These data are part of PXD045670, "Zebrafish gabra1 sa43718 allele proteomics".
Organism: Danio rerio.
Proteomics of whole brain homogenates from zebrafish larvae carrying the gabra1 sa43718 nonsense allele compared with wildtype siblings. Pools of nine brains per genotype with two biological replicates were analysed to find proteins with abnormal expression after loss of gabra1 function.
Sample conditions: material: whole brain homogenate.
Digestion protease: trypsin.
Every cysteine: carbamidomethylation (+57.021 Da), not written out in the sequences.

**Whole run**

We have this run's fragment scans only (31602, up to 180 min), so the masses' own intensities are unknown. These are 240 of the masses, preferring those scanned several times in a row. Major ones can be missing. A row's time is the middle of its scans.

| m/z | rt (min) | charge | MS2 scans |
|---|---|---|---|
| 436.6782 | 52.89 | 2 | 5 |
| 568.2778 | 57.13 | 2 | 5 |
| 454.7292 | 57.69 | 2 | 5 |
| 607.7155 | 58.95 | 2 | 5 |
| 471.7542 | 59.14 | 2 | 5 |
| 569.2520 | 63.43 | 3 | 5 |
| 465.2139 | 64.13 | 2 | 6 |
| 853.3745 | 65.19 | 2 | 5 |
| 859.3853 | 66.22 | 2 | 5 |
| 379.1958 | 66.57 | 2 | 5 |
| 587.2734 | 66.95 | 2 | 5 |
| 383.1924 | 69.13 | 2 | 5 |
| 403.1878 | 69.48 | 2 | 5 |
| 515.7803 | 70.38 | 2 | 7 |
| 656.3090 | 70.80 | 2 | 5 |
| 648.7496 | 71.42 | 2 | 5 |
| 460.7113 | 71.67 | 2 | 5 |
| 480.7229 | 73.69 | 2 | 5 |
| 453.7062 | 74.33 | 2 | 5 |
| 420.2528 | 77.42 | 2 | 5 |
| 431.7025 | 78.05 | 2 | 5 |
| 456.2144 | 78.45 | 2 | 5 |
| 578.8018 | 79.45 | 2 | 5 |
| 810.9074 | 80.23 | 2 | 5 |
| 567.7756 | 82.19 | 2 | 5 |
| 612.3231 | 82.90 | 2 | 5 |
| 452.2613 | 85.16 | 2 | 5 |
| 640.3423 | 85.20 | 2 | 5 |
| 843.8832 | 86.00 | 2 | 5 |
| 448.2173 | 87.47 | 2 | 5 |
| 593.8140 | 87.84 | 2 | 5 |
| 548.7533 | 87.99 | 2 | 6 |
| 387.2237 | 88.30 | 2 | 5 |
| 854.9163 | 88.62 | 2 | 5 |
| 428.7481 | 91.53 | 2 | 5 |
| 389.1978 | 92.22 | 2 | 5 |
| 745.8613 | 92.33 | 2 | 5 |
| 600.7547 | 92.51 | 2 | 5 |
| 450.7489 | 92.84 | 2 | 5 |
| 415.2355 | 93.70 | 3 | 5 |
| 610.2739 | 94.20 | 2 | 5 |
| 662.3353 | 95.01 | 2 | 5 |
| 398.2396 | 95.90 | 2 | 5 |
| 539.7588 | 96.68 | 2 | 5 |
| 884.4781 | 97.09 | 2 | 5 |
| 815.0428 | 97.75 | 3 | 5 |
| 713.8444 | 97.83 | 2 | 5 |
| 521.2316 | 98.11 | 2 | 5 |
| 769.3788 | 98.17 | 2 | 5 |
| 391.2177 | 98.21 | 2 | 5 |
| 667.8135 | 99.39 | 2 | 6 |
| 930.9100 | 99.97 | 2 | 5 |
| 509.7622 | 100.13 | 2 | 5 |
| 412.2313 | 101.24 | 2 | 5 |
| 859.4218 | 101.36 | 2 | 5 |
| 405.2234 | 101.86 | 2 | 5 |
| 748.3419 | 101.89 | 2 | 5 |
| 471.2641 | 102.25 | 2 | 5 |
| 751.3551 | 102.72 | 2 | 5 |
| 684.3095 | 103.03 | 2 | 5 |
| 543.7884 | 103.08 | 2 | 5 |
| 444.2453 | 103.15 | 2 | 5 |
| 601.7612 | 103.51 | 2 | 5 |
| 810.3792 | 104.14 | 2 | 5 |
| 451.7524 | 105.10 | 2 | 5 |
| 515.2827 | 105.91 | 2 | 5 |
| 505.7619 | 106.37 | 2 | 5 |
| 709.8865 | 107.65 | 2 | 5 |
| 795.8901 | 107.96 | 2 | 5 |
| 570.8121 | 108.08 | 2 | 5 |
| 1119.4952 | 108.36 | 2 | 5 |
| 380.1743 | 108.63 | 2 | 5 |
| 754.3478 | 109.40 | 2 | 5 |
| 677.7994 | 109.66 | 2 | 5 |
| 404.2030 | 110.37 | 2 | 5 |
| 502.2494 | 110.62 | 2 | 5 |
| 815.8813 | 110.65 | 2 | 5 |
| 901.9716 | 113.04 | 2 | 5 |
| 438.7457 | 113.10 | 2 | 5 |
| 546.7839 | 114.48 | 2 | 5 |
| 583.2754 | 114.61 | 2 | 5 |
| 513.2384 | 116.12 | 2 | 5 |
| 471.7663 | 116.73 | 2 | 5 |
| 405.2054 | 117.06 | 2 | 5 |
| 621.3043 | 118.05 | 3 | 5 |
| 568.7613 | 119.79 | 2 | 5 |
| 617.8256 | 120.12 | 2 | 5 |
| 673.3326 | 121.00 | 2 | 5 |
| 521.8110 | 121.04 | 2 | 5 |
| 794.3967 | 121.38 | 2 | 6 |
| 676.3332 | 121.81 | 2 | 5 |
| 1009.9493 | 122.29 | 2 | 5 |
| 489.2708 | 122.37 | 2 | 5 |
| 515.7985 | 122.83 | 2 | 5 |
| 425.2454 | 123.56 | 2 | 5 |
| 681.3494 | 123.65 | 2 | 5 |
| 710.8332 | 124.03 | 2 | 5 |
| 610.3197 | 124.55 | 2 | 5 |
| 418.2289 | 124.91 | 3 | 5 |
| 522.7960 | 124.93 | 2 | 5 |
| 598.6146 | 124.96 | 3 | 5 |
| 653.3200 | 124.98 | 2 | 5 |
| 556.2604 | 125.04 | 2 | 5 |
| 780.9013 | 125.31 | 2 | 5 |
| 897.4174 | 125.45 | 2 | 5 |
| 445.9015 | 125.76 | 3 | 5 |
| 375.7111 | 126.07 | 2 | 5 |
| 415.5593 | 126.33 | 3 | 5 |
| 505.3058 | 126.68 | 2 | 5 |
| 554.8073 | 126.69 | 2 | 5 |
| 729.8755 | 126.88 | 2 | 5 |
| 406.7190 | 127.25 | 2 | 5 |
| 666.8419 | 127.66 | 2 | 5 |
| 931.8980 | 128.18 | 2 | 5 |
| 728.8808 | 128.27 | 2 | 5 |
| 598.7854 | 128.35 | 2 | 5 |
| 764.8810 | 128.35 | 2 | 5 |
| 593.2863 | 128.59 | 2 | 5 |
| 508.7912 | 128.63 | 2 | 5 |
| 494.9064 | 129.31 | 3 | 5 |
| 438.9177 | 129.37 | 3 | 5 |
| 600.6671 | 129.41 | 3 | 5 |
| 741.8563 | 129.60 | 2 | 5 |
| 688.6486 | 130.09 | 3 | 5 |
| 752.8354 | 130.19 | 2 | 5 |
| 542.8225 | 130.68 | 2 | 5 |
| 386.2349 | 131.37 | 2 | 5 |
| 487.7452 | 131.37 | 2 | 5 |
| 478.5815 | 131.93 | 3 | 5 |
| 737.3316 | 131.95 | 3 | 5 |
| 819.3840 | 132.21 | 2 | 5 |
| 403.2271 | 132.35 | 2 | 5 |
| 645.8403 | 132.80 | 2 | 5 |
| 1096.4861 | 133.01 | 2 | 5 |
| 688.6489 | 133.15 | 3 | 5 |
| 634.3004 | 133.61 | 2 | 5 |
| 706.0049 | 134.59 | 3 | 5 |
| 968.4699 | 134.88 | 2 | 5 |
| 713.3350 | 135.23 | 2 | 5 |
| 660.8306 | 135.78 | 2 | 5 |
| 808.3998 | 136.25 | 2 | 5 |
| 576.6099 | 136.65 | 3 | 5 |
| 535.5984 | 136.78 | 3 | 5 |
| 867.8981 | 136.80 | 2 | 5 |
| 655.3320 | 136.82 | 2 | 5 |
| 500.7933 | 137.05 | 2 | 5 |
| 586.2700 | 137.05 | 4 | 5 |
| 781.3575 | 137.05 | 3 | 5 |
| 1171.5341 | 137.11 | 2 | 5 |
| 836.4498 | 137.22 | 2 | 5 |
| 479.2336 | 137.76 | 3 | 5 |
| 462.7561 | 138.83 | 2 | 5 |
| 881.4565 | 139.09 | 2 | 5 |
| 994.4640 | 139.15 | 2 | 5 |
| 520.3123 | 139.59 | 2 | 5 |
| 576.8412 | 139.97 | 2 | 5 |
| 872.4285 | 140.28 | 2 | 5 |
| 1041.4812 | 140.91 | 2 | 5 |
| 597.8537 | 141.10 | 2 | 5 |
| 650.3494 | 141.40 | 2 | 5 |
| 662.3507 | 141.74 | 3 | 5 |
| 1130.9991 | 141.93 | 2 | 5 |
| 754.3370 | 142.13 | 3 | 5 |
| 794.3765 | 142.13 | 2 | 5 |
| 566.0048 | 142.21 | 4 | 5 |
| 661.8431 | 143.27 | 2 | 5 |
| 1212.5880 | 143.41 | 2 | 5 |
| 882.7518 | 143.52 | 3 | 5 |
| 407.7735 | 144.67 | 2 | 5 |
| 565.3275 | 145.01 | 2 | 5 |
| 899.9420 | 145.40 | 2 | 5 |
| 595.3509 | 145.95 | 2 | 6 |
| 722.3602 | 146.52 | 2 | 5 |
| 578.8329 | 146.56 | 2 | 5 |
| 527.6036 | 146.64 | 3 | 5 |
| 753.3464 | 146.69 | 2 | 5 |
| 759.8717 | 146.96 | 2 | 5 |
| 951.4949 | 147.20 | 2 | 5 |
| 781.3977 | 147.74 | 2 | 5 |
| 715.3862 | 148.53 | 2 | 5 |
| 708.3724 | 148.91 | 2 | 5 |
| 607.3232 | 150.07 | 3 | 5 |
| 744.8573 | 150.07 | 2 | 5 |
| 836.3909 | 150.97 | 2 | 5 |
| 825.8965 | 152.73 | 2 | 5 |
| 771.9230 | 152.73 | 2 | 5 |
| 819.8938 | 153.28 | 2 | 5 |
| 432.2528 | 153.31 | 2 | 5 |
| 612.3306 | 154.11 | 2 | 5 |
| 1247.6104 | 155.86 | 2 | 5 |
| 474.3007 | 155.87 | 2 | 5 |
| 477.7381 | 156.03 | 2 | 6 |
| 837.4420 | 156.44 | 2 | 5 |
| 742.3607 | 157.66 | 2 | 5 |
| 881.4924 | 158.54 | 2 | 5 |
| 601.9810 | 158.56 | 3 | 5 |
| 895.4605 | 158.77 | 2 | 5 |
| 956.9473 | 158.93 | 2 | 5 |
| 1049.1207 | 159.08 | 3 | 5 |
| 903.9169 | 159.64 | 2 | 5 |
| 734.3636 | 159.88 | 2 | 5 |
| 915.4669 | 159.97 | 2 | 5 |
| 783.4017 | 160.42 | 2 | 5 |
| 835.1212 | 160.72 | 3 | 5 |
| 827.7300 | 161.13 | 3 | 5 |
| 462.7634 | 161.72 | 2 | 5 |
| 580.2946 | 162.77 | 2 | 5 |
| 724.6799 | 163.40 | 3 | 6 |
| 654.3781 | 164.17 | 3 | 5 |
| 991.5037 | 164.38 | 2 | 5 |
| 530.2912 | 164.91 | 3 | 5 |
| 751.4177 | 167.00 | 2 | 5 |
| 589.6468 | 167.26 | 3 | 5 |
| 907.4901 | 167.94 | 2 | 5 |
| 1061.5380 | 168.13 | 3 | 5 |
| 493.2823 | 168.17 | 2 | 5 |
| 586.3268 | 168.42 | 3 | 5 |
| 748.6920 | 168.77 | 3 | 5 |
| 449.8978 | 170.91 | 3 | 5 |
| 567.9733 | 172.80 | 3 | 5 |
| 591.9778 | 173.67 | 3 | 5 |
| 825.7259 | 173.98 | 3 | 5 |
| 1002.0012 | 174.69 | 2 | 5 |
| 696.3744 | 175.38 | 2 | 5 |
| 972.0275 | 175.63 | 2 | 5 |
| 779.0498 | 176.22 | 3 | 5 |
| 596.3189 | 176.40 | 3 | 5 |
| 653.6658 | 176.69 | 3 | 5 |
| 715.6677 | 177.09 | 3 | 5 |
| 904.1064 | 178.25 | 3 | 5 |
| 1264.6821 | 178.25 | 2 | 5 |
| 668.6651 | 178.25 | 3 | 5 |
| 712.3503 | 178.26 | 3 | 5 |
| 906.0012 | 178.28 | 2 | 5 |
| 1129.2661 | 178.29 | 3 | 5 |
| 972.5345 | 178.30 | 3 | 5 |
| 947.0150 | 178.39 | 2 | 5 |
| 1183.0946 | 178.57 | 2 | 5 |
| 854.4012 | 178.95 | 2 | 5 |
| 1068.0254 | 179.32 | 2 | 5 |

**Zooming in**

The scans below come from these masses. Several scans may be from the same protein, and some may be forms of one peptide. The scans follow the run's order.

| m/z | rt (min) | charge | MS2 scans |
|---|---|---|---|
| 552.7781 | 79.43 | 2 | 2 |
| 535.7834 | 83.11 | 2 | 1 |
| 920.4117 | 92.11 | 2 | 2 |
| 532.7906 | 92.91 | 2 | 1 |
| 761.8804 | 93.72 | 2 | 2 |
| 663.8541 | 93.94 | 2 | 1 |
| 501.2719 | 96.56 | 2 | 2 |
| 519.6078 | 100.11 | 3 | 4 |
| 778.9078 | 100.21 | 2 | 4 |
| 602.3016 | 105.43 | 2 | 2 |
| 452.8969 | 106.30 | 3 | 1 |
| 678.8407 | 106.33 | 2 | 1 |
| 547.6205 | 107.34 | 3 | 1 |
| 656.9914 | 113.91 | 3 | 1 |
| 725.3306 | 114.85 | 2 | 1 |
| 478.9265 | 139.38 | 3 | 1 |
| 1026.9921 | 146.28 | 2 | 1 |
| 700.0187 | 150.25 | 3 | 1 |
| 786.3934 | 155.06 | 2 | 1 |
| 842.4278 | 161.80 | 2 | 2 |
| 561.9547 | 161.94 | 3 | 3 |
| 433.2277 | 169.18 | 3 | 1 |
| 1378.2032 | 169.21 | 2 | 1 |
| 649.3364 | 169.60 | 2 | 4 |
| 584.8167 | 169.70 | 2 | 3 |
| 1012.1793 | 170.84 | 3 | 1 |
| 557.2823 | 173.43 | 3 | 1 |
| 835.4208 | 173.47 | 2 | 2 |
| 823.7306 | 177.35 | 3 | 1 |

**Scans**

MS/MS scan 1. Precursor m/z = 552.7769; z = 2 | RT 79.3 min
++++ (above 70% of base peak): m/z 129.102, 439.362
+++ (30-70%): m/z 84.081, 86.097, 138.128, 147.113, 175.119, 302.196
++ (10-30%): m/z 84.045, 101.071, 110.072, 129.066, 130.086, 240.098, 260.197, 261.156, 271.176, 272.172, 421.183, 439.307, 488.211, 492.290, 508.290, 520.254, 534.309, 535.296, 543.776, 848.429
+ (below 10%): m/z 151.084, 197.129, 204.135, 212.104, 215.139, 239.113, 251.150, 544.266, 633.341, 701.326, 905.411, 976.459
Explained peaks:
- 147.113: y1
- 204.135: y2
- 261.156: y3
- 421.183: y4
- 520.254: y5
- 633.341: y6
- 848.429: y9
- 129.102: y1-H2O
- 130.086: y1-NH3
- 239.113: b2-H2O
- 240.098: b2-NH3
- 101.071: a1
- 543.776: parent-H2O(2+)
- 544.266: parent-NH3(2+)
- 84.045: imm. Q-NH3
- 84.081: imm. K-NH3
- 86.097: imm. L/I
Assignment: QQGGTLVCGGK
Conf.: 99%

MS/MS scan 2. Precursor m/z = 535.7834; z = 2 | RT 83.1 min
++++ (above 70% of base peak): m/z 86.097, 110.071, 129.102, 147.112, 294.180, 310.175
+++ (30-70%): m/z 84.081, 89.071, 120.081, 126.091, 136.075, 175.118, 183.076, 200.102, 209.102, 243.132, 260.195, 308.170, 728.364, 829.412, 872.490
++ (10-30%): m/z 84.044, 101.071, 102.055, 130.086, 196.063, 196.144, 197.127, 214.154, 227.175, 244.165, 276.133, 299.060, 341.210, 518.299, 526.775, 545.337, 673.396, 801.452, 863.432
Explained peaks:
- 175.118: y1
- 728.364: y6
- 829.412: y7
- 101.071: a1
- 214.154: a2
- 526.775: parent-H2O(2+)
- 84.044: imm. E-H2O
- 86.097: imm. L/I
- 102.055: imm. E
- 110.071: imm. H
Assignment: QLTSELHSR
Conf.: 75%
Could also be: something unlisted, 25%

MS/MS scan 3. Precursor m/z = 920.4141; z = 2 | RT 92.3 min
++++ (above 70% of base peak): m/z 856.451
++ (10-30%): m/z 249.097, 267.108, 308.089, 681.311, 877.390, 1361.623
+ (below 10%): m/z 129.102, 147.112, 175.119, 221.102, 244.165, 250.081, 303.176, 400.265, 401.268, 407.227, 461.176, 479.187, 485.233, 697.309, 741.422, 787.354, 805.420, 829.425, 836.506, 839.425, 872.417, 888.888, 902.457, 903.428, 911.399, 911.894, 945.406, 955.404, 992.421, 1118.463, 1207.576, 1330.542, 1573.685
Explained peaks:
- 147.112: y1
- 244.165: y2
- 407.227: y3
- 877.390: y7
- 992.421: y8
- 1361.623: y12
- 681.311: y12(2+)
- 1573.685: y14
- 787.354: y14(2+)
- 267.108: b2
- 479.187: b4
- 129.102: y1-H2O
- 249.097: b2-H2O
- 461.176: b4-H2O
- 945.406: b9-H2O
- 911.399: parent-H2O(2+)
- 911.894: parent-NH3(2+)
- 485.233: internal PGSKD
Assignment: EHPDPGSKDPEEDYPK
Conf.: 90%

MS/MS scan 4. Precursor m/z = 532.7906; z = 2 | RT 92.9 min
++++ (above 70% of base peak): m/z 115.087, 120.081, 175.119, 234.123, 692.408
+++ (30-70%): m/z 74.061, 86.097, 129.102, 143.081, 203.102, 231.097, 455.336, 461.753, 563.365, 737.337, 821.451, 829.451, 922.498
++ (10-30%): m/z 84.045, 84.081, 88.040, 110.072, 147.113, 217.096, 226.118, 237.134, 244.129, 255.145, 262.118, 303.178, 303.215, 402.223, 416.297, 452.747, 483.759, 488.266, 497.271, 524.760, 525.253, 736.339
Explained peaks:
- 175.119: y1
- 303.215: y2
- 416.297: y3
- 563.365: y4
- 692.408: y5
- 821.451: y6
- 922.498: y7
- 461.753: y7(2+)
- 497.271: y8(2+)
- 143.081: b2
- 244.129: b3
- 402.223: y6-H2O(2+)
- 452.747: y7-H2O(2+)
- 488.266: y8-H2O(2+)
- 226.118: b3-H2O
- 115.087: a2
- 203.102: internal TE-CO
- 231.097: internal TE
- 74.061: imm. T
- 84.045: imm. E-H2O
- 84.081: imm. K-NH3
- 86.097: imm. L/I
- 120.081: imm. F
Assignment: AATEEFIKR
Conf.: 99%

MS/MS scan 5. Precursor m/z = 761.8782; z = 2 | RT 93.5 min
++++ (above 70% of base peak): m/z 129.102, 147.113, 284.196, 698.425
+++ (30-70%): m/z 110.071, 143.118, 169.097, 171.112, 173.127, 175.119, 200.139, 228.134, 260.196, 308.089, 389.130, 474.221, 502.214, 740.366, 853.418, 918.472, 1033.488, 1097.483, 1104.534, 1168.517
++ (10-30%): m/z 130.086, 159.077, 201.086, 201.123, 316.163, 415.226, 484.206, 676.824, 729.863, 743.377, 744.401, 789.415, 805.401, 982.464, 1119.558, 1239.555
Explained peaks:
- 175.119: y1
- 853.418: y8
- 982.464: y9
- 1097.483: y10
- 1168.517: y11
- 1239.555: y12
- 676.824: y13(2+)
- 171.112: b2
- 284.196: b3
- 789.415: y8-CH4SO
- 1033.488: y10-CH4SO
- 143.118: a2
Assignment: GILAADESTGSM[Oxidation]AKR
Conf.: 99%

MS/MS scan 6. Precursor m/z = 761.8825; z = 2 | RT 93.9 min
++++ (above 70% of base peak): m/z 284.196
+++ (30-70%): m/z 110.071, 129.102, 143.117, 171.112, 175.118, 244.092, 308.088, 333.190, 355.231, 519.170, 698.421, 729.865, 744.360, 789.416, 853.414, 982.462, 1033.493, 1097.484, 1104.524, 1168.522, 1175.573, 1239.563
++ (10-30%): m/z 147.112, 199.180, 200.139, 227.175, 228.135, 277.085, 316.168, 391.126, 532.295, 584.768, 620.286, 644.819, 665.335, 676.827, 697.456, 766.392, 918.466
The same precursor as scan 5 and at about the same time. Recurring here: scan 5's b3, y1, y8, y9, y10, y11, y12 and y13(2+).
Explained peaks:
- 175.118: y1
- 665.335: y6
- 766.392: y7
- 853.414: y8
- 982.462: y9
- 1097.484: y10
- 1168.522: y11
- 584.768: y11(2+)
- 1239.563: y12
- 620.286: y12(2+)
- 676.827: y13(2+)
- 171.112: b2
- 284.196: b3
- 355.231: b4
- 789.416: y8-CH4SO
- 918.466: y9-CH4SO
- 1033.493: y10-CH4SO
- 1104.524: y11-CH4SO
- 143.117: a2
- 199.180: internal IL-CO
- 200.139: internal AK
- 227.175: internal IL
Assignment: GILAADESTGSM[Oxidation]AKR
Conf.: 99%

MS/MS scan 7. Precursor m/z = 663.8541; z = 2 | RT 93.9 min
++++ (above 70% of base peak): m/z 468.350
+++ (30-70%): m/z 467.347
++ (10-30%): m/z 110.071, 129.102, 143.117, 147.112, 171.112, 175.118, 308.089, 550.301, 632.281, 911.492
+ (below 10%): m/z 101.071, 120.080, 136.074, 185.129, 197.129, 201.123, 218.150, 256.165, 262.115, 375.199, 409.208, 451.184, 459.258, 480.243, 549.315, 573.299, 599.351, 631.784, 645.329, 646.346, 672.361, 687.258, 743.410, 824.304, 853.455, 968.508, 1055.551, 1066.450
Explained peaks:
- 147.112: y1
- 218.150: y2
- 459.258: y5
- 573.299: y6
- 672.361: y7
- 743.410: y8
- 911.492: y10
- 968.508: y11
- 1055.551: y12
- 171.112: b2
- 129.102: y1-H2O
- 201.123: y2-NH3
- 143.117: a2
Assignment: AVTSGPAAVNGPSAK
Conf.: 99%

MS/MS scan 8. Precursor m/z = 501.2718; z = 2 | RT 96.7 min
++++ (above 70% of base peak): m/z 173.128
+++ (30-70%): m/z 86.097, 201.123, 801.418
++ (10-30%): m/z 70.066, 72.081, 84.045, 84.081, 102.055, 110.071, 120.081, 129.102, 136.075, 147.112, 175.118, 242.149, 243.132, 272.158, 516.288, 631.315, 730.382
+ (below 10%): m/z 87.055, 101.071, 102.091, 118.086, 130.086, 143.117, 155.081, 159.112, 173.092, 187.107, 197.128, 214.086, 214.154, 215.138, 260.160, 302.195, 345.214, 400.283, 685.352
Explained peaks:
- 175.118: y1
- 516.288: y4
- 631.315: y5
- 730.382: y6
- 801.418: y7
- 201.123: b2
- 272.158: b3
- 173.128: a2
- 72.081: imm. V
- 84.045: imm. Q-NH3
- 86.097: imm. L/I
- 87.055: imm. N
- 101.071: imm. Q
Assignment: SIAVDNVQR
Conf.: 99%

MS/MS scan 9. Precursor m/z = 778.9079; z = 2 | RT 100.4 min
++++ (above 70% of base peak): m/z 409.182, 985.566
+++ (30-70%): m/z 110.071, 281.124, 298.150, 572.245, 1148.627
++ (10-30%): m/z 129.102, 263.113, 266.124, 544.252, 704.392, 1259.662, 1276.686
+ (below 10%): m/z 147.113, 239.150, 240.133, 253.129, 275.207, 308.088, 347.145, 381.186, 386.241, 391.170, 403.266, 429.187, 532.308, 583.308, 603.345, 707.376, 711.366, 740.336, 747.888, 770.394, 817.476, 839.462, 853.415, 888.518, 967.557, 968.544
Explained peaks:
- 147.113: y1
- 275.207: y2
- 403.266: y3
- 532.308: y4
- 603.345: y5
- 704.392: y6
- 817.476: y7
- 888.518: y8
- 985.566: y9
- 1148.627: y10
- 1276.686: y11
- 707.376: y12(2+)
- 281.124: b2
- 409.182: b3
- 572.245: b4
- 740.336: b6
- 853.415: b7
- 129.102: y1-H2O
- 386.241: y3-NH3
- 967.557: y9-H2O
- 968.544: y9-NH3
- 1259.662: y11-NH3
- 263.113: b2-H2O
- 391.170: b3-H2O
- 253.129: a2
- 381.186: a3
- 544.252: a4
- 770.394: parent-NH3(2+)
- 266.124: internal HQ
- 429.187: internal HQY
- 583.308: internal PALTAE
- 110.071: imm. H
Assignment: [Acetyl]-THQYPALTAEQKK
Conf.: 99%

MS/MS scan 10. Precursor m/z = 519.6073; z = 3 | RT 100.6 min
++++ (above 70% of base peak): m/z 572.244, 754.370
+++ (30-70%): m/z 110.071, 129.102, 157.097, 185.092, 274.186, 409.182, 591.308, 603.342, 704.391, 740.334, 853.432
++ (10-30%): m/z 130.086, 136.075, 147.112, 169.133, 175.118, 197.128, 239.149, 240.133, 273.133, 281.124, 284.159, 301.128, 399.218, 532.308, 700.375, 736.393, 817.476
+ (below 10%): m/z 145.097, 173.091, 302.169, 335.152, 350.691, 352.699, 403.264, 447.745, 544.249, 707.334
Same neutral mass as scan 9, in a different charge state and at about the same time. Shared peaks include that scan's b4, b6, y1, y3, y4, y5, y6 and y7.
Explained peaks:
- 147.112: y1
- 403.264: y3
- 532.308: y4
- 603.342: y5
- 704.391: y6
- 352.699: y6(2+)
- 817.476: y7
- 281.124: b2
- 409.182: b3
- 572.244: b4
- 335.152: b5(2+)
- 740.334: b6
- 129.102: y1-H2O
- 130.086: y1-NH3
- 544.249: a4
- 145.097: internal TA-CO
- 173.091: internal TA
- 110.071: imm. H
- 136.075: imm. Y
Assignment: [Acetyl]-THQYPALTAEQKK
Conf.: 99%

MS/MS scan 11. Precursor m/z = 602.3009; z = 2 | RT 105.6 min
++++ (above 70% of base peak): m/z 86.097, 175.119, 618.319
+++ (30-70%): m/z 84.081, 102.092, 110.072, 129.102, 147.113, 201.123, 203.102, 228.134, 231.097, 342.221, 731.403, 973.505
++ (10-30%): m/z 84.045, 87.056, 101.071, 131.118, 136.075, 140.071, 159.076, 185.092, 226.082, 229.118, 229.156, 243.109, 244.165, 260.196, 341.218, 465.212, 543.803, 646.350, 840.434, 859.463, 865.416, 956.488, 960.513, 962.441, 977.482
Explained peaks:
- 175.119: y1
- 618.319: y5
- 731.403: y6
- 859.463: y7
- 973.505: y8
- 231.097: b2
- 203.102: a2
- 84.045: imm. E-H2O
- 86.097: imm. L/I
- 87.056: imm. N
- 101.071: imm. Q
Assignment: TENQISNLER
Conf.: 99%

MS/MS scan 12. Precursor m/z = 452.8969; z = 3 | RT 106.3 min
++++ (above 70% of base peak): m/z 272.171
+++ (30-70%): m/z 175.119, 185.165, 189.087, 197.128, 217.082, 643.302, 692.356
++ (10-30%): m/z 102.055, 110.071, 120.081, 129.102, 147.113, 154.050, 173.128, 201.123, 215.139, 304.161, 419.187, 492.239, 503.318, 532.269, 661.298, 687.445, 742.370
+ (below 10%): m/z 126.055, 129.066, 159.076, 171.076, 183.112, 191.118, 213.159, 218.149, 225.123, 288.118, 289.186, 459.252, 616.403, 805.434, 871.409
Explained peaks:
- 175.119: y1
- 272.171: y2
- 643.302: b5
- 742.370: b6
- 871.409: b7
- 191.118: b3-H2O(2+)
- 102.055: imm. E
Assignment: IREEDVEVDPR
Conf.: 99%

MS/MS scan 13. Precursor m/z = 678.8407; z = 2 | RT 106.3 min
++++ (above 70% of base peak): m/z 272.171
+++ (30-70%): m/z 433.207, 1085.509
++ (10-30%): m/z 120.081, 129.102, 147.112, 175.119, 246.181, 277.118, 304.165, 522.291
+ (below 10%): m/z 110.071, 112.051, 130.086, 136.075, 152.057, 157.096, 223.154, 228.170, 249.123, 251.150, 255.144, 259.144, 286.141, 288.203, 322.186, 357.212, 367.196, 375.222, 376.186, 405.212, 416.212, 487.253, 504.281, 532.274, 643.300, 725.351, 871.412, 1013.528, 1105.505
The same neutral mass as scan 12, in a different charge state and at about the same time. Recurring here: scan 12's b5, b7, y1 and y2.
Explained peaks:
- 175.119: y1
- 272.171: y2
- 643.300: b5
- 871.412: b7
- 1085.509: b9
- 255.144: y2-NH3
- 725.351: b6-NH3
Assignment: IREEDVEVDPR
Conf.: 90%

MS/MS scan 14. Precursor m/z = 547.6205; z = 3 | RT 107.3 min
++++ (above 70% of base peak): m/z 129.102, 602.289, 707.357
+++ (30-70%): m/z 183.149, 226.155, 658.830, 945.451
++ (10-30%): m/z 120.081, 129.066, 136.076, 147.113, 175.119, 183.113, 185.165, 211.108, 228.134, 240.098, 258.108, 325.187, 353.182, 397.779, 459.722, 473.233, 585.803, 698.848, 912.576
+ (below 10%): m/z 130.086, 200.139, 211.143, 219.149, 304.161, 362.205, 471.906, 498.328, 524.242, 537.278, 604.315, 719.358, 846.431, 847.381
Explained peaks:
- 175.119: y1
- 459.722: y7(2+)
- 524.242: y8(2+)
- 602.289: y10(2+)
- 658.830: y11(2+)
- 707.357: y12(2+)
- 471.906: y12(3+)
- 228.134: b2
- 325.187: b3
- 698.848: y12-NH3(2+)
- 211.108: b2-NH3
- 200.139: a2
Assignment: LNPIGVENTEENRR
Conf.: 90%

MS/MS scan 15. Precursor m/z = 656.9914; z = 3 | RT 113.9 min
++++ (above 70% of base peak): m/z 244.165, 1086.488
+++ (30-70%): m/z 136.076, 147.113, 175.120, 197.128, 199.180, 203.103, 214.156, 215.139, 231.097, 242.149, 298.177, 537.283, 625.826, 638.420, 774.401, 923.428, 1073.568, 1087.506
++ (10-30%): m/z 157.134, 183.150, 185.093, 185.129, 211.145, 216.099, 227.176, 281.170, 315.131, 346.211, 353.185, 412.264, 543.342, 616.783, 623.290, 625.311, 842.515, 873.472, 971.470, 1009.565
Explained peaks:
- 147.113: y1
- 346.211: y3
- 774.401: y7
- 873.472: y8
- 242.149: b2
- 214.156: a2
Assignment: LQTHFGM[Oxidation]QHVALEDAQK
Conf.: 90%

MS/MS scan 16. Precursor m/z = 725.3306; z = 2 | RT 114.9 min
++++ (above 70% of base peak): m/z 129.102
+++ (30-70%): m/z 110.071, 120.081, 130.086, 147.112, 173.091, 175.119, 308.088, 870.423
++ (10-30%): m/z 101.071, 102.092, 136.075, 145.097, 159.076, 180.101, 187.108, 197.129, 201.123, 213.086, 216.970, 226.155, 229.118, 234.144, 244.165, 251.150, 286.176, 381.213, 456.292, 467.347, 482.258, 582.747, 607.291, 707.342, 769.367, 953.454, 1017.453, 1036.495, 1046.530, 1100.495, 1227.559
Explained peaks:
- 147.112: y1
- 234.144: y2
- 381.213: y3
- 482.258: y4
- 769.367: y7
- 870.423: y8
- 1017.453: y9
- 582.747: y10(2+)
- 173.091: b2
- 286.176: b3
- 129.102: y1-H2O
- 130.086: y1-NH3
- 953.454: y9-CH4SO
- 1100.495: y10-CH4SO
- 145.097: a2
- 120.081: imm. F
Assignment: TALM[Oxidation]M[Oxidation]TSAETFSK
Conf.: 99%

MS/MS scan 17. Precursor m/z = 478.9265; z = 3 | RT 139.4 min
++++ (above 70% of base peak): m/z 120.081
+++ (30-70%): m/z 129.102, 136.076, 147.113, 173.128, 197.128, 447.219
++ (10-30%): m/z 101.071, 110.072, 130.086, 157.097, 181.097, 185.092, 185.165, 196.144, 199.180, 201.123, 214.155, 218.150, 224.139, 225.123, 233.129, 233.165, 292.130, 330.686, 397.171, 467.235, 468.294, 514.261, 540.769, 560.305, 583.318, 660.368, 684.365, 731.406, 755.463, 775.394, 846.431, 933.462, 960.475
Explained peaks:
- 147.113: y1
- 330.686: y5(2+)
- 846.431: y7
- 933.462: y8
- 467.235: y8(2+)
- 540.769: y9(2+)
- 660.368: b6
- 775.394: b7
- 129.102: y1-H2O
- 130.086: y1-NH3
- 224.139: b2-H2O
- 225.123: b2-NH3
- 101.071: a1
- 214.155: a2
- 514.261: internal DERI
- 120.081: imm. F
Assignment: QLLFSADERIDK
Conf.: 99%
Looks chimeric with: SPYQEFTDHLAK [z=3] - b2 185.092, y2 218.150, y4 468.294, y5 583.318, y6 684.365, y8 960.475

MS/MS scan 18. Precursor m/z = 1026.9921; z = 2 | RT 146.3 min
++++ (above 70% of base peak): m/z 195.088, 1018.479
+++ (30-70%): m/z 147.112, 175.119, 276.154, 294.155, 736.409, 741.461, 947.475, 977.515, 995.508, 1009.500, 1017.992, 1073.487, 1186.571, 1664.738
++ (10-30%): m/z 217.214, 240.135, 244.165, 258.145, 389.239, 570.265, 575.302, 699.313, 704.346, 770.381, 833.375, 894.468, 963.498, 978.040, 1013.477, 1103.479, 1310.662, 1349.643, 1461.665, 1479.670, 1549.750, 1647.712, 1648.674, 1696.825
Explained peaks:
- 147.112: y1
- 276.154: y2
- 389.239: y3
- 575.302: y5
- 704.346: y6
- 770.381: b6
- 1073.487: b9
- 1186.571: b10
- 1349.643: b11
- 1664.738: b14
- 258.145: y2-H2O
- 1461.665: b12-NH3
- 1647.712: b14-NH3
- 1017.992: parent-H2O(2+)
- 1018.479: parent-NH3(2+)
Assignment: QRDEQLTSDLYEADLEK
Conf.: 99%
Looks chimeric with: GHVFEESQVM[Oxidation]GTPM[Oxidation]FVVK [z=2] - b2 195.088, b3 294.155, b5 570.265, b6 699.313, y6 736.409

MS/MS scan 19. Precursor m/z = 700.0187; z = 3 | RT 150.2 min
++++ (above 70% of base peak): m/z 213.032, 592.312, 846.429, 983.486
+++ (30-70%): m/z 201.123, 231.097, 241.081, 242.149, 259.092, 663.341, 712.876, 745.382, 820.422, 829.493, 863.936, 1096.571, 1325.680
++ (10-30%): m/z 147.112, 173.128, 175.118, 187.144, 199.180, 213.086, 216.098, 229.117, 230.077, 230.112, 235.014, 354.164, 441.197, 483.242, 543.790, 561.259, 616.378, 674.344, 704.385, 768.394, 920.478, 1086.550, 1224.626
Explained peaks:
- 175.118: y1
- 561.259: y4
- 674.344: y5
- 745.382: y6
- 846.429: y7
- 983.486: y8
- 1096.571: y9
- 1224.626: y10
- 1325.680: y11
- 663.341: y11(2+)
- 712.876: y12(2+)
- 820.422: y14(2+)
- 863.936: y15(2+)
- 920.478: y16(2+)
- 259.092: b2
- 483.242: y8-H2O(2+)
- 768.394: y13-NH3(2+)
- 241.081: b2-H2O
- 354.164: b3-H2O
- 441.197: b4-H2O
- 231.097: a2
- 173.128: internal LS-CO
- 201.123: internal LS
- 216.098: internal SQ
- 230.112: internal TQ
- 242.149: internal QL
Assignment: EELSSQVTQLHTALEQER
Conf.: 99%

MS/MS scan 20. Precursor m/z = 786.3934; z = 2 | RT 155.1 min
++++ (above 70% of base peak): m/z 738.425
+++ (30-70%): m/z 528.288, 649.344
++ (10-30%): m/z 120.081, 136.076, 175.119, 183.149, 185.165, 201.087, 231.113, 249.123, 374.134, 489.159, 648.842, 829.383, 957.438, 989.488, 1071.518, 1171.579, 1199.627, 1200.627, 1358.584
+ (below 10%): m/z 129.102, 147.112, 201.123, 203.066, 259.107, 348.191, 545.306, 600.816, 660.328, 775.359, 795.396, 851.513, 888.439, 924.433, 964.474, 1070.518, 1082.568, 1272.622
Explained peaks:
- 175.119: y1
- 829.383: y7
- 957.438: y8
- 1070.518: y9
- 1171.579: y10
- 1272.622: y11
- 201.087: b2
- 120.081: imm. F
- 136.076: imm. Y
- 1071.518: y9 isotope
Assignment: EAVTTLQFAESYGR
Conf.: 90%

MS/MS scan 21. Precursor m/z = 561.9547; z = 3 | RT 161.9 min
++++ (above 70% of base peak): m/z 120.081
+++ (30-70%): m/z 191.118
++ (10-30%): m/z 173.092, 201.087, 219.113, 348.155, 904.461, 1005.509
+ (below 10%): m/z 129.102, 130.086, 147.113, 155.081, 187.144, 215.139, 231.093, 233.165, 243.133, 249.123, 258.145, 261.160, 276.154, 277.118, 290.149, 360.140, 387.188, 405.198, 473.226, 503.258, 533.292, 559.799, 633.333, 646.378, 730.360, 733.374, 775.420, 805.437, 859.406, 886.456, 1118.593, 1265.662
Explained peaks:
- 147.113: y1
- 276.154: y2
- 405.198: y3
- 533.292: y4
- 646.378: y5
- 775.420: y6
- 904.461: y7
- 1005.509: y8
- 503.258: y8(2+)
- 1118.593: y9
- 559.799: y9(2+)
- 1265.662: y10
- 633.333: y10(2+)
- 733.374: y12(2+)
- 219.113: b2
- 290.149: b3
- 129.102: y1-H2O
- 130.086: y1-NH3
- 258.145: y2-H2O
- 387.188: y3-H2O
- 886.456: y7-H2O
- 191.118: a2
- 173.092: internal AE-CO
- 187.144: internal LT-CO
- 201.087: internal AE
- 215.139: internal LT
- 233.165: internal FL-CO
- 243.133: internal EI
- 249.123: internal EF-CO
- 261.160: internal FL
- 277.118: internal EF
- 348.155: internal FAE
- 360.140: internal TEE
- 473.226: internal LTEE
- 120.081: imm. F
Assignment: AFAEFLTEEIKEEK
Conf.: 99%

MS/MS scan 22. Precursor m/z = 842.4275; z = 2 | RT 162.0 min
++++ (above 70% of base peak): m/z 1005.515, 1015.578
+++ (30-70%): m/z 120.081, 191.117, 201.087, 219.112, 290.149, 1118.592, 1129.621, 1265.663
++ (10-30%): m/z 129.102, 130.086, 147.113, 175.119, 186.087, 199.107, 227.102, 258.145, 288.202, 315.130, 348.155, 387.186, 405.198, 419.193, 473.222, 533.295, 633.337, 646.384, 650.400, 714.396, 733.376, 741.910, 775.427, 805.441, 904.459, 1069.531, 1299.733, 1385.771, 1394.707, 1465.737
Same neutral mass as scan 21, at another charge and at about the same time. Shared peaks include that scan's y5, y6, y7, y8, y9, y10, y10(2+) and y12(2+).
Explained peaks:
- 147.113: y1
- 405.198: y3
- 533.295: y4
- 646.384: y5
- 775.427: y6
- 904.459: y7
- 1005.515: y8
- 1118.592: y9
- 1265.663: y10
- 633.337: y10(2+)
- 1394.707: y11
- 1465.737: y12
- 733.376: y12(2+)
- 219.112: b2
- 290.149: b3
- 419.193: b4
- 129.102: y1-H2O
- 130.086: y1-NH3
- 258.145: y2-H2O
- 387.186: y3-H2O
- 191.117: a2
- 201.087: internal AE
- 348.155: internal FAE
- 473.222: internal LTEE
- 120.081: imm. F
Assignment: AFAEFLTEEIKEEK
Conf.: 99%

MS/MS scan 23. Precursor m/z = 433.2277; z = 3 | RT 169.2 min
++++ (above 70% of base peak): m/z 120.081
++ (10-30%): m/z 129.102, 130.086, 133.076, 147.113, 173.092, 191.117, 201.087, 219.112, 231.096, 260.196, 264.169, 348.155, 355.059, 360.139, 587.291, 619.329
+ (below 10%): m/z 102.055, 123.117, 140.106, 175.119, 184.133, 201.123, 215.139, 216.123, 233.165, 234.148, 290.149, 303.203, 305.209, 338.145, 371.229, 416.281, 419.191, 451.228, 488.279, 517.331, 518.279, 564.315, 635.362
Against scan 22, the neutral mass is about 386.18 Da lighter. Recurring here: that scan's b2, b3, b4 and y1. Moved by the same mass: scan 22's y7 to 518.279 (y4 here), y8 to 619.329 (y5 here).
Explained peaks:
- 147.113: y1
- 260.196: y2
- 518.279: y4
- 619.329: y5
- 219.112: b2
- 290.149: b3
- 419.191: b4
- 129.102: y1-H2O
- 130.086: y1-NH3
- 371.229: y3-H2O
- 191.117: a2
- 173.092: internal AE-CO
- 201.087: internal AE
- 215.139: internal LT
- 231.096: internal TE
- 348.155: internal FAE
- 360.139: internal TEE
- 102.055: imm. E
- 120.081: imm. F
Assignment: AFAEFLTEEIK
Conf.: 99%
Looks chimeric with: EHALLAFTLGVK [z=3] - y3 303.203, b3 338.145, b4 451.228, y5 517.331, b5 564.315

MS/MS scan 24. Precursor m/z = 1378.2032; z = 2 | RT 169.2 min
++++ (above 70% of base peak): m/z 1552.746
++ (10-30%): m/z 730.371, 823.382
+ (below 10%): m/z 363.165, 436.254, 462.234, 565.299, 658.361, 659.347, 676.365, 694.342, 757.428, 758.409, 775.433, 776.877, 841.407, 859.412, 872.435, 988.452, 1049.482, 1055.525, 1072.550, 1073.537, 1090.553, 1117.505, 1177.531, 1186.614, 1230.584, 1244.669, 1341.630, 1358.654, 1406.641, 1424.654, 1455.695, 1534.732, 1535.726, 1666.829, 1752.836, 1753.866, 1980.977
Explained peaks:
- 730.371: y6
- 859.412: y7
- 988.452: y8
- 1117.505: y9
- 1230.584: y10
- 1358.654: y11
- 1455.695: y12
- 1552.746: y13
- 776.877: y13(2+)
- 676.365: b6
- 775.433: b7
- 1090.553: b10
- 841.407: y7-H2O
- 1341.630: y11-NH3
- 1534.732: y13-H2O
- 1535.726: y13-NH3
- 658.361: b6-H2O
- 757.428: b7-H2O
- 758.409: b7-NH3
- 1072.550: b10-H2O
- 1073.537: b10-NH3
- 1186.614: b11-NH3
- 363.165: internal TFN
- 436.254: internal IPPQ
- 462.234: internal TFNV
- 565.299: internal PPQLE
- 694.342: internal PPQLEE
Assignment: VTITFNVNNSIPPQLEEEPEQTQK
Conf.: 90%

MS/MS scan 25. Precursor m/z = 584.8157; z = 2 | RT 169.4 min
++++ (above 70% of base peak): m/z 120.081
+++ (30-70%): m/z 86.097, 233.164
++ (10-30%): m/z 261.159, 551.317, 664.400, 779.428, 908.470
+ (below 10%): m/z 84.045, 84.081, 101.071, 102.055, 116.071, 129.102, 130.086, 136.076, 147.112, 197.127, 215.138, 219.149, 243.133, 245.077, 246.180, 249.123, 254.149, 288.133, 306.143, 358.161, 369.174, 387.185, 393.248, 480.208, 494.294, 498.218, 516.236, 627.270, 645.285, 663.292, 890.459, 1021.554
Explained peaks:
- 147.112: y1
- 246.180: y2
- 393.248: y3
- 494.294: y4
- 551.317: y5
- 664.400: y6
- 779.428: y7
- 908.470: y8
- 1021.554: y9
- 261.159: b2
- 129.102: y1-H2O
- 130.086: y1-NH3
- 890.459: y8-H2O
- 233.164: a2
- 215.138: internal LE-CO
- 243.133: internal LE
- 245.077: internal ED
- 249.123: internal TF
- 288.133: internal GTF-H2O
- 306.143: internal GTF
- 358.161: internal LED
- 387.185: internal DLGT
- 84.045: imm. E-H2O
- 84.081: imm. K-NH3
- 86.097: imm. L/I
- 102.055: imm. E
- 120.081: imm. F
Assignment: FLEDLGTFVK
Conf.: 99%

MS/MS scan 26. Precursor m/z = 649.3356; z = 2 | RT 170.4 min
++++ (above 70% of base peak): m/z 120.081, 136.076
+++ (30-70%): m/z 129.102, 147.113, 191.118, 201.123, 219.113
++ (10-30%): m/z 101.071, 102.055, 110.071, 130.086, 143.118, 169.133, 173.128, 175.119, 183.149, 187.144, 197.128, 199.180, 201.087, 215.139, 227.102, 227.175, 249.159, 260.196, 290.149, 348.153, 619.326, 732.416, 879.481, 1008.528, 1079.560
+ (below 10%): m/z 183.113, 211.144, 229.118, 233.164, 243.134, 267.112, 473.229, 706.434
Same neutral mass as scan 23, at another charge. Shared peaks include that scan's b2, b3, y1, y2 and y5.
Explained peaks:
- 147.113: y1
- 260.196: y2
- 619.326: y5
- 732.416: y6
- 879.481: y7
- 1008.528: y8
- 1079.560: y9
- 219.113: b2
- 290.149: b3
- 129.102: y1-H2O
- 130.086: y1-NH3
- 191.118: a2
- 187.144: internal LT-CO
- 197.128: internal LT-H2O
- 201.087: internal AE
- 215.139: internal LT
- 243.134: internal EI
- 348.153: internal FAE
- 102.055: imm. E
- 120.081: imm. F
Assignment: AFAEFLTEEIK
Conf.: 99%

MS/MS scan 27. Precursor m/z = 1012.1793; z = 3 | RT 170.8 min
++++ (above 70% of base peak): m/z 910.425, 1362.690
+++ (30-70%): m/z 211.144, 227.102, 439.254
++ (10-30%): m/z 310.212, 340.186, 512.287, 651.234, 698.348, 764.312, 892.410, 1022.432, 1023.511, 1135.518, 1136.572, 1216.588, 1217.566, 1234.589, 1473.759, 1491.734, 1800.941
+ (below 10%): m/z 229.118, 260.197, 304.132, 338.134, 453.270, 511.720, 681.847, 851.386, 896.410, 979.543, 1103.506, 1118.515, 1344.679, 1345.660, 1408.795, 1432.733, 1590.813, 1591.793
Explained peaks:
- 260.197: y2
- 512.287: y4
- 698.348: y6
- 910.425: y8
- 1023.511: y9
- 1362.690: y12
- 681.847: y12(2+)
- 1491.734: y13
- 1590.813: y14
- 1800.941: y16
- 1022.432: b9
- 1135.518: b10
- 1234.589: b11
- 892.410: y8-H2O
- 1344.679: y12-H2O
- 1345.660: y12-NH3
- 304.132: b3-H2O
- 1216.588: b11-H2O
- 1217.566: b11-NH3
- 211.144: internal PI
- 227.102: internal EP
- 229.118: internal VE
- 310.212: internal IVP
- 340.186: internal PEI
- 439.254: internal PIVE
- 453.270: internal PEIL
- 651.234: internal PDGEHD
Assignment: YASICQQNGIVPIVEPEILPDGEHDLK
Conf.: 90%

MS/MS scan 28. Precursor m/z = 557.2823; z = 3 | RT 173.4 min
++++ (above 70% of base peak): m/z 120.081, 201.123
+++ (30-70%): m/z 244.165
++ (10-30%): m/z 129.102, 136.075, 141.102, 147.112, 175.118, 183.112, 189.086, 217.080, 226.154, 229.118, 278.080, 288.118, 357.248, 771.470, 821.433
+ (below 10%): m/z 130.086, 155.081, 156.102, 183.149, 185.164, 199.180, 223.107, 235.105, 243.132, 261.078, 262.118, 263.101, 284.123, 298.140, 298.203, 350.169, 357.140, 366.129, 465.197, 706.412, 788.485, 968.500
Explained peaks:
- 147.112: y1
- 244.165: y2
- 357.248: y3
- 706.412: y6
- 821.433: y7
- 968.500: y8
- 229.118: b2
- 129.102: y1-H2O
- 130.086: y1-NH3
- 226.154: y2-H2O
- 298.140: b3-H2O
- 201.123: a2
- 189.086: internal SE-CO
- 217.080: internal SE
- 235.105: internal FD-CO
- 263.101: internal FD
- 288.118: internal SEA
- 350.169: internal SYV
- 366.129: internal DSY
- 465.197: internal DSYV
- 120.081: imm. F
- 136.075: imm. Y
Assignment: DISEASVFDSYVLPK
Conf.: 99%

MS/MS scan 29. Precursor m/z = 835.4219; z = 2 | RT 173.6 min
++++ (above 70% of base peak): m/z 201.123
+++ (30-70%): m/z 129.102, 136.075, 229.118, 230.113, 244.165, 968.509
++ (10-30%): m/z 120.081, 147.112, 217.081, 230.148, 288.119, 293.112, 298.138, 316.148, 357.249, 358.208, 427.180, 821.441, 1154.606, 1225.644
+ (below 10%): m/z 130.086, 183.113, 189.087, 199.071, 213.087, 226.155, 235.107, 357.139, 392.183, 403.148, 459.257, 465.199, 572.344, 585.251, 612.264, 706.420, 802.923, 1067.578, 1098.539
The same neutral mass as scan 28, at another charge and at about the same time. Recurring here: scan 28's b2, y1, y2, y3, y6, y7 and y8.
Explained peaks:
- 147.112: y1
- 244.165: y2
- 357.249: y3
- 706.420: y6
- 821.441: y7
- 968.509: y8
- 1067.578: y9
- 1154.606: y10
- 1225.644: y11
- 229.118: b2
- 316.148: b3
- 129.102: y1-H2O
- 130.086: y1-NH3
- 226.155: y2-H2O
- 298.138: b3-H2O
- 427.180: b4-H2O
- 585.251: b6-H2O
- 201.123: a2
- 189.087: internal SE-CO
- 199.071: internal SE-H2O
- 217.081: internal SE
- 288.119: internal SEA
- 465.199: internal DSYV
- 120.081: imm. F
- 136.075: imm. Y
Assignment: DISEASVFDSYVLPK
Conf.: 99%

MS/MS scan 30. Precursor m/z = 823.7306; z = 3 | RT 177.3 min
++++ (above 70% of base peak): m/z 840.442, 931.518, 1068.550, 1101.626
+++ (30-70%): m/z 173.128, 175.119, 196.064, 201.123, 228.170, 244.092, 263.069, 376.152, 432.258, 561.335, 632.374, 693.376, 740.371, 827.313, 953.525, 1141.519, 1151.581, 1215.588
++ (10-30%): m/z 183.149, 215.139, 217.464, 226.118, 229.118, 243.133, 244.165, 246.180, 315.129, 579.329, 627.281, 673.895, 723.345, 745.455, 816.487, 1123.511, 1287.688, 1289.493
Explained peaks:
- 246.180: y2
- 432.258: y3
- 579.329: y4
- 693.376: y5
- 840.442: y6
- 953.525: y7
- 1068.550: y8
- 1215.588: y9
- 228.170: b2
- 1141.519: b10
- 1123.511: b10-H2O
- 376.152: internal LM[Oxidation]D
Assignment: VKPQDQNEDSLM[Oxidation]DIFNFWVK
Conf.: 99%

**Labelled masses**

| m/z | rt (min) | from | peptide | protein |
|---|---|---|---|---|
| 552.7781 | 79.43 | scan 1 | QQGGTLVCGGK | aldh7a1 |
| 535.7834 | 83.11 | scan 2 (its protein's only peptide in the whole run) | QLTSELHSR (uncertain) | dacha, if the peptide is right (rests on one peptide) |
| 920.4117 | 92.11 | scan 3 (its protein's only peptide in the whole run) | EHPDPGSKDPEEDYPK | ash2l (rests on one peptide) |
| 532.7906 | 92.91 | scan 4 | AATEEFIKR | aldocb (or a close relative) |
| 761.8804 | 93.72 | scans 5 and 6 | GILAADESTGSM[Oxidation]AKR | aldocb |
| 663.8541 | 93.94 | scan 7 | AVTSGPAAVNGPSAK | nolc1 |
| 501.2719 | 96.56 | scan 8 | SIAVDNVQR | tspan7 |
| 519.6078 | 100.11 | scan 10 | [Acetyl]-THQYPALTAEQKK | aldocb |
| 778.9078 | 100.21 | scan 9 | [Acetyl]-THQYPALTAEQKK | aldocb |
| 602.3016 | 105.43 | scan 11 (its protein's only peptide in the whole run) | TENQISNLER | chmp6 (rests on one peptide) |
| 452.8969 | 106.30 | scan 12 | IREEDVEVDPR | nolc1 |
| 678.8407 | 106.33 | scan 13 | IREEDVEVDPR | nolc1 |
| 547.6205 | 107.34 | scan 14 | LNPIGVENTEENRR | aldocb |
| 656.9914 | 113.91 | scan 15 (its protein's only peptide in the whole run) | LQTHFGM[Oxidation]QHVALEDAQK | serpinh2 (rests on one peptide) |
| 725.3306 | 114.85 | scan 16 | TALM[Oxidation]M[Oxidation]TSAETFSK | stxbp5l |
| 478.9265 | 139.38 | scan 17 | QLLFSADERIDK | aldocb |
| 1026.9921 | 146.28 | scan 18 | QRDEQLTSDLYEADLEK | gkap1 |
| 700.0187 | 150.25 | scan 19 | EELSSQVTQLHTALEQER | gkap1 |
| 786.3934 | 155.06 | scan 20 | EAVTTLQFAESYGR | stxbp5l |
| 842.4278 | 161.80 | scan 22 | AFAEFLTEEIKEEK | c1qbp |
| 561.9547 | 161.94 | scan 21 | AFAEFLTEEIKEEK | c1qbp |
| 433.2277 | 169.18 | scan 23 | AFAEFLTEEIK | c1qbp |
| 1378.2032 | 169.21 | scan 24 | VTITFNVNNSIPPQLEEEPEQTQK | c1qbp |
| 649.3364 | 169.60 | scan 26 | AFAEFLTEEIK | c1qbp |
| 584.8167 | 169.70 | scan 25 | FLEDLGTFVK | c1qbp |
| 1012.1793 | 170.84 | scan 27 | YASICQQNGIVPIVEPEILPDGEHDLK | aldocb |
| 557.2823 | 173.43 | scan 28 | DISEASVFDSYVLPK | rps26l |
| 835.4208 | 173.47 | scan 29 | DISEASVFDSYVLPK | rps26l |
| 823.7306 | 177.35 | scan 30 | VKPQDQNEDSLM[Oxidation]DIFNFWVK | nolc1 |

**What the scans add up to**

- Scans 4, 5, 6, 9, 10, 14, 17 and 27: 6 peptides of Fructose-bisphosphate aldolase C-B (aldocb, Q8JH70). These scans cover residues 2-14, 29-57, 61-72, 174-200 and 323-331 of its 363 residues. 1 of the peptides could also come from a close relative.
- Scans 7, 12, 13 and 30: 3 peptides of Nucleolar and coiled-body phosphoprotein 1 isoform X2 (nolc1, A0AB32T3A9). These scans cover residues 37-56, 65-79 and 930-940 of its 1001 residues.
- Scans 16 and 20: 2 peptides of Syntaxin-binding protein 5-like (stxbp5l, Q5SQE2). These scans cover residues 806-819 and 1130-1142 of its 1159 residues.
- Scans 18 and 19: 2 peptides of G kinase-anchoring protein 1 (gkap1, Q6NWC9). These scans cover residues 126-142 and 324-341 of its 368 residues.
- Scans 21, 22, 23, 24, 25 and 26: 4 peptides of Complement component 1 Q subcomponent-binding protein, mitochondrial (c1qbp, F1R3F7). These scans cover residues 71-84, 119-142 and 259-268 of its 270 residues.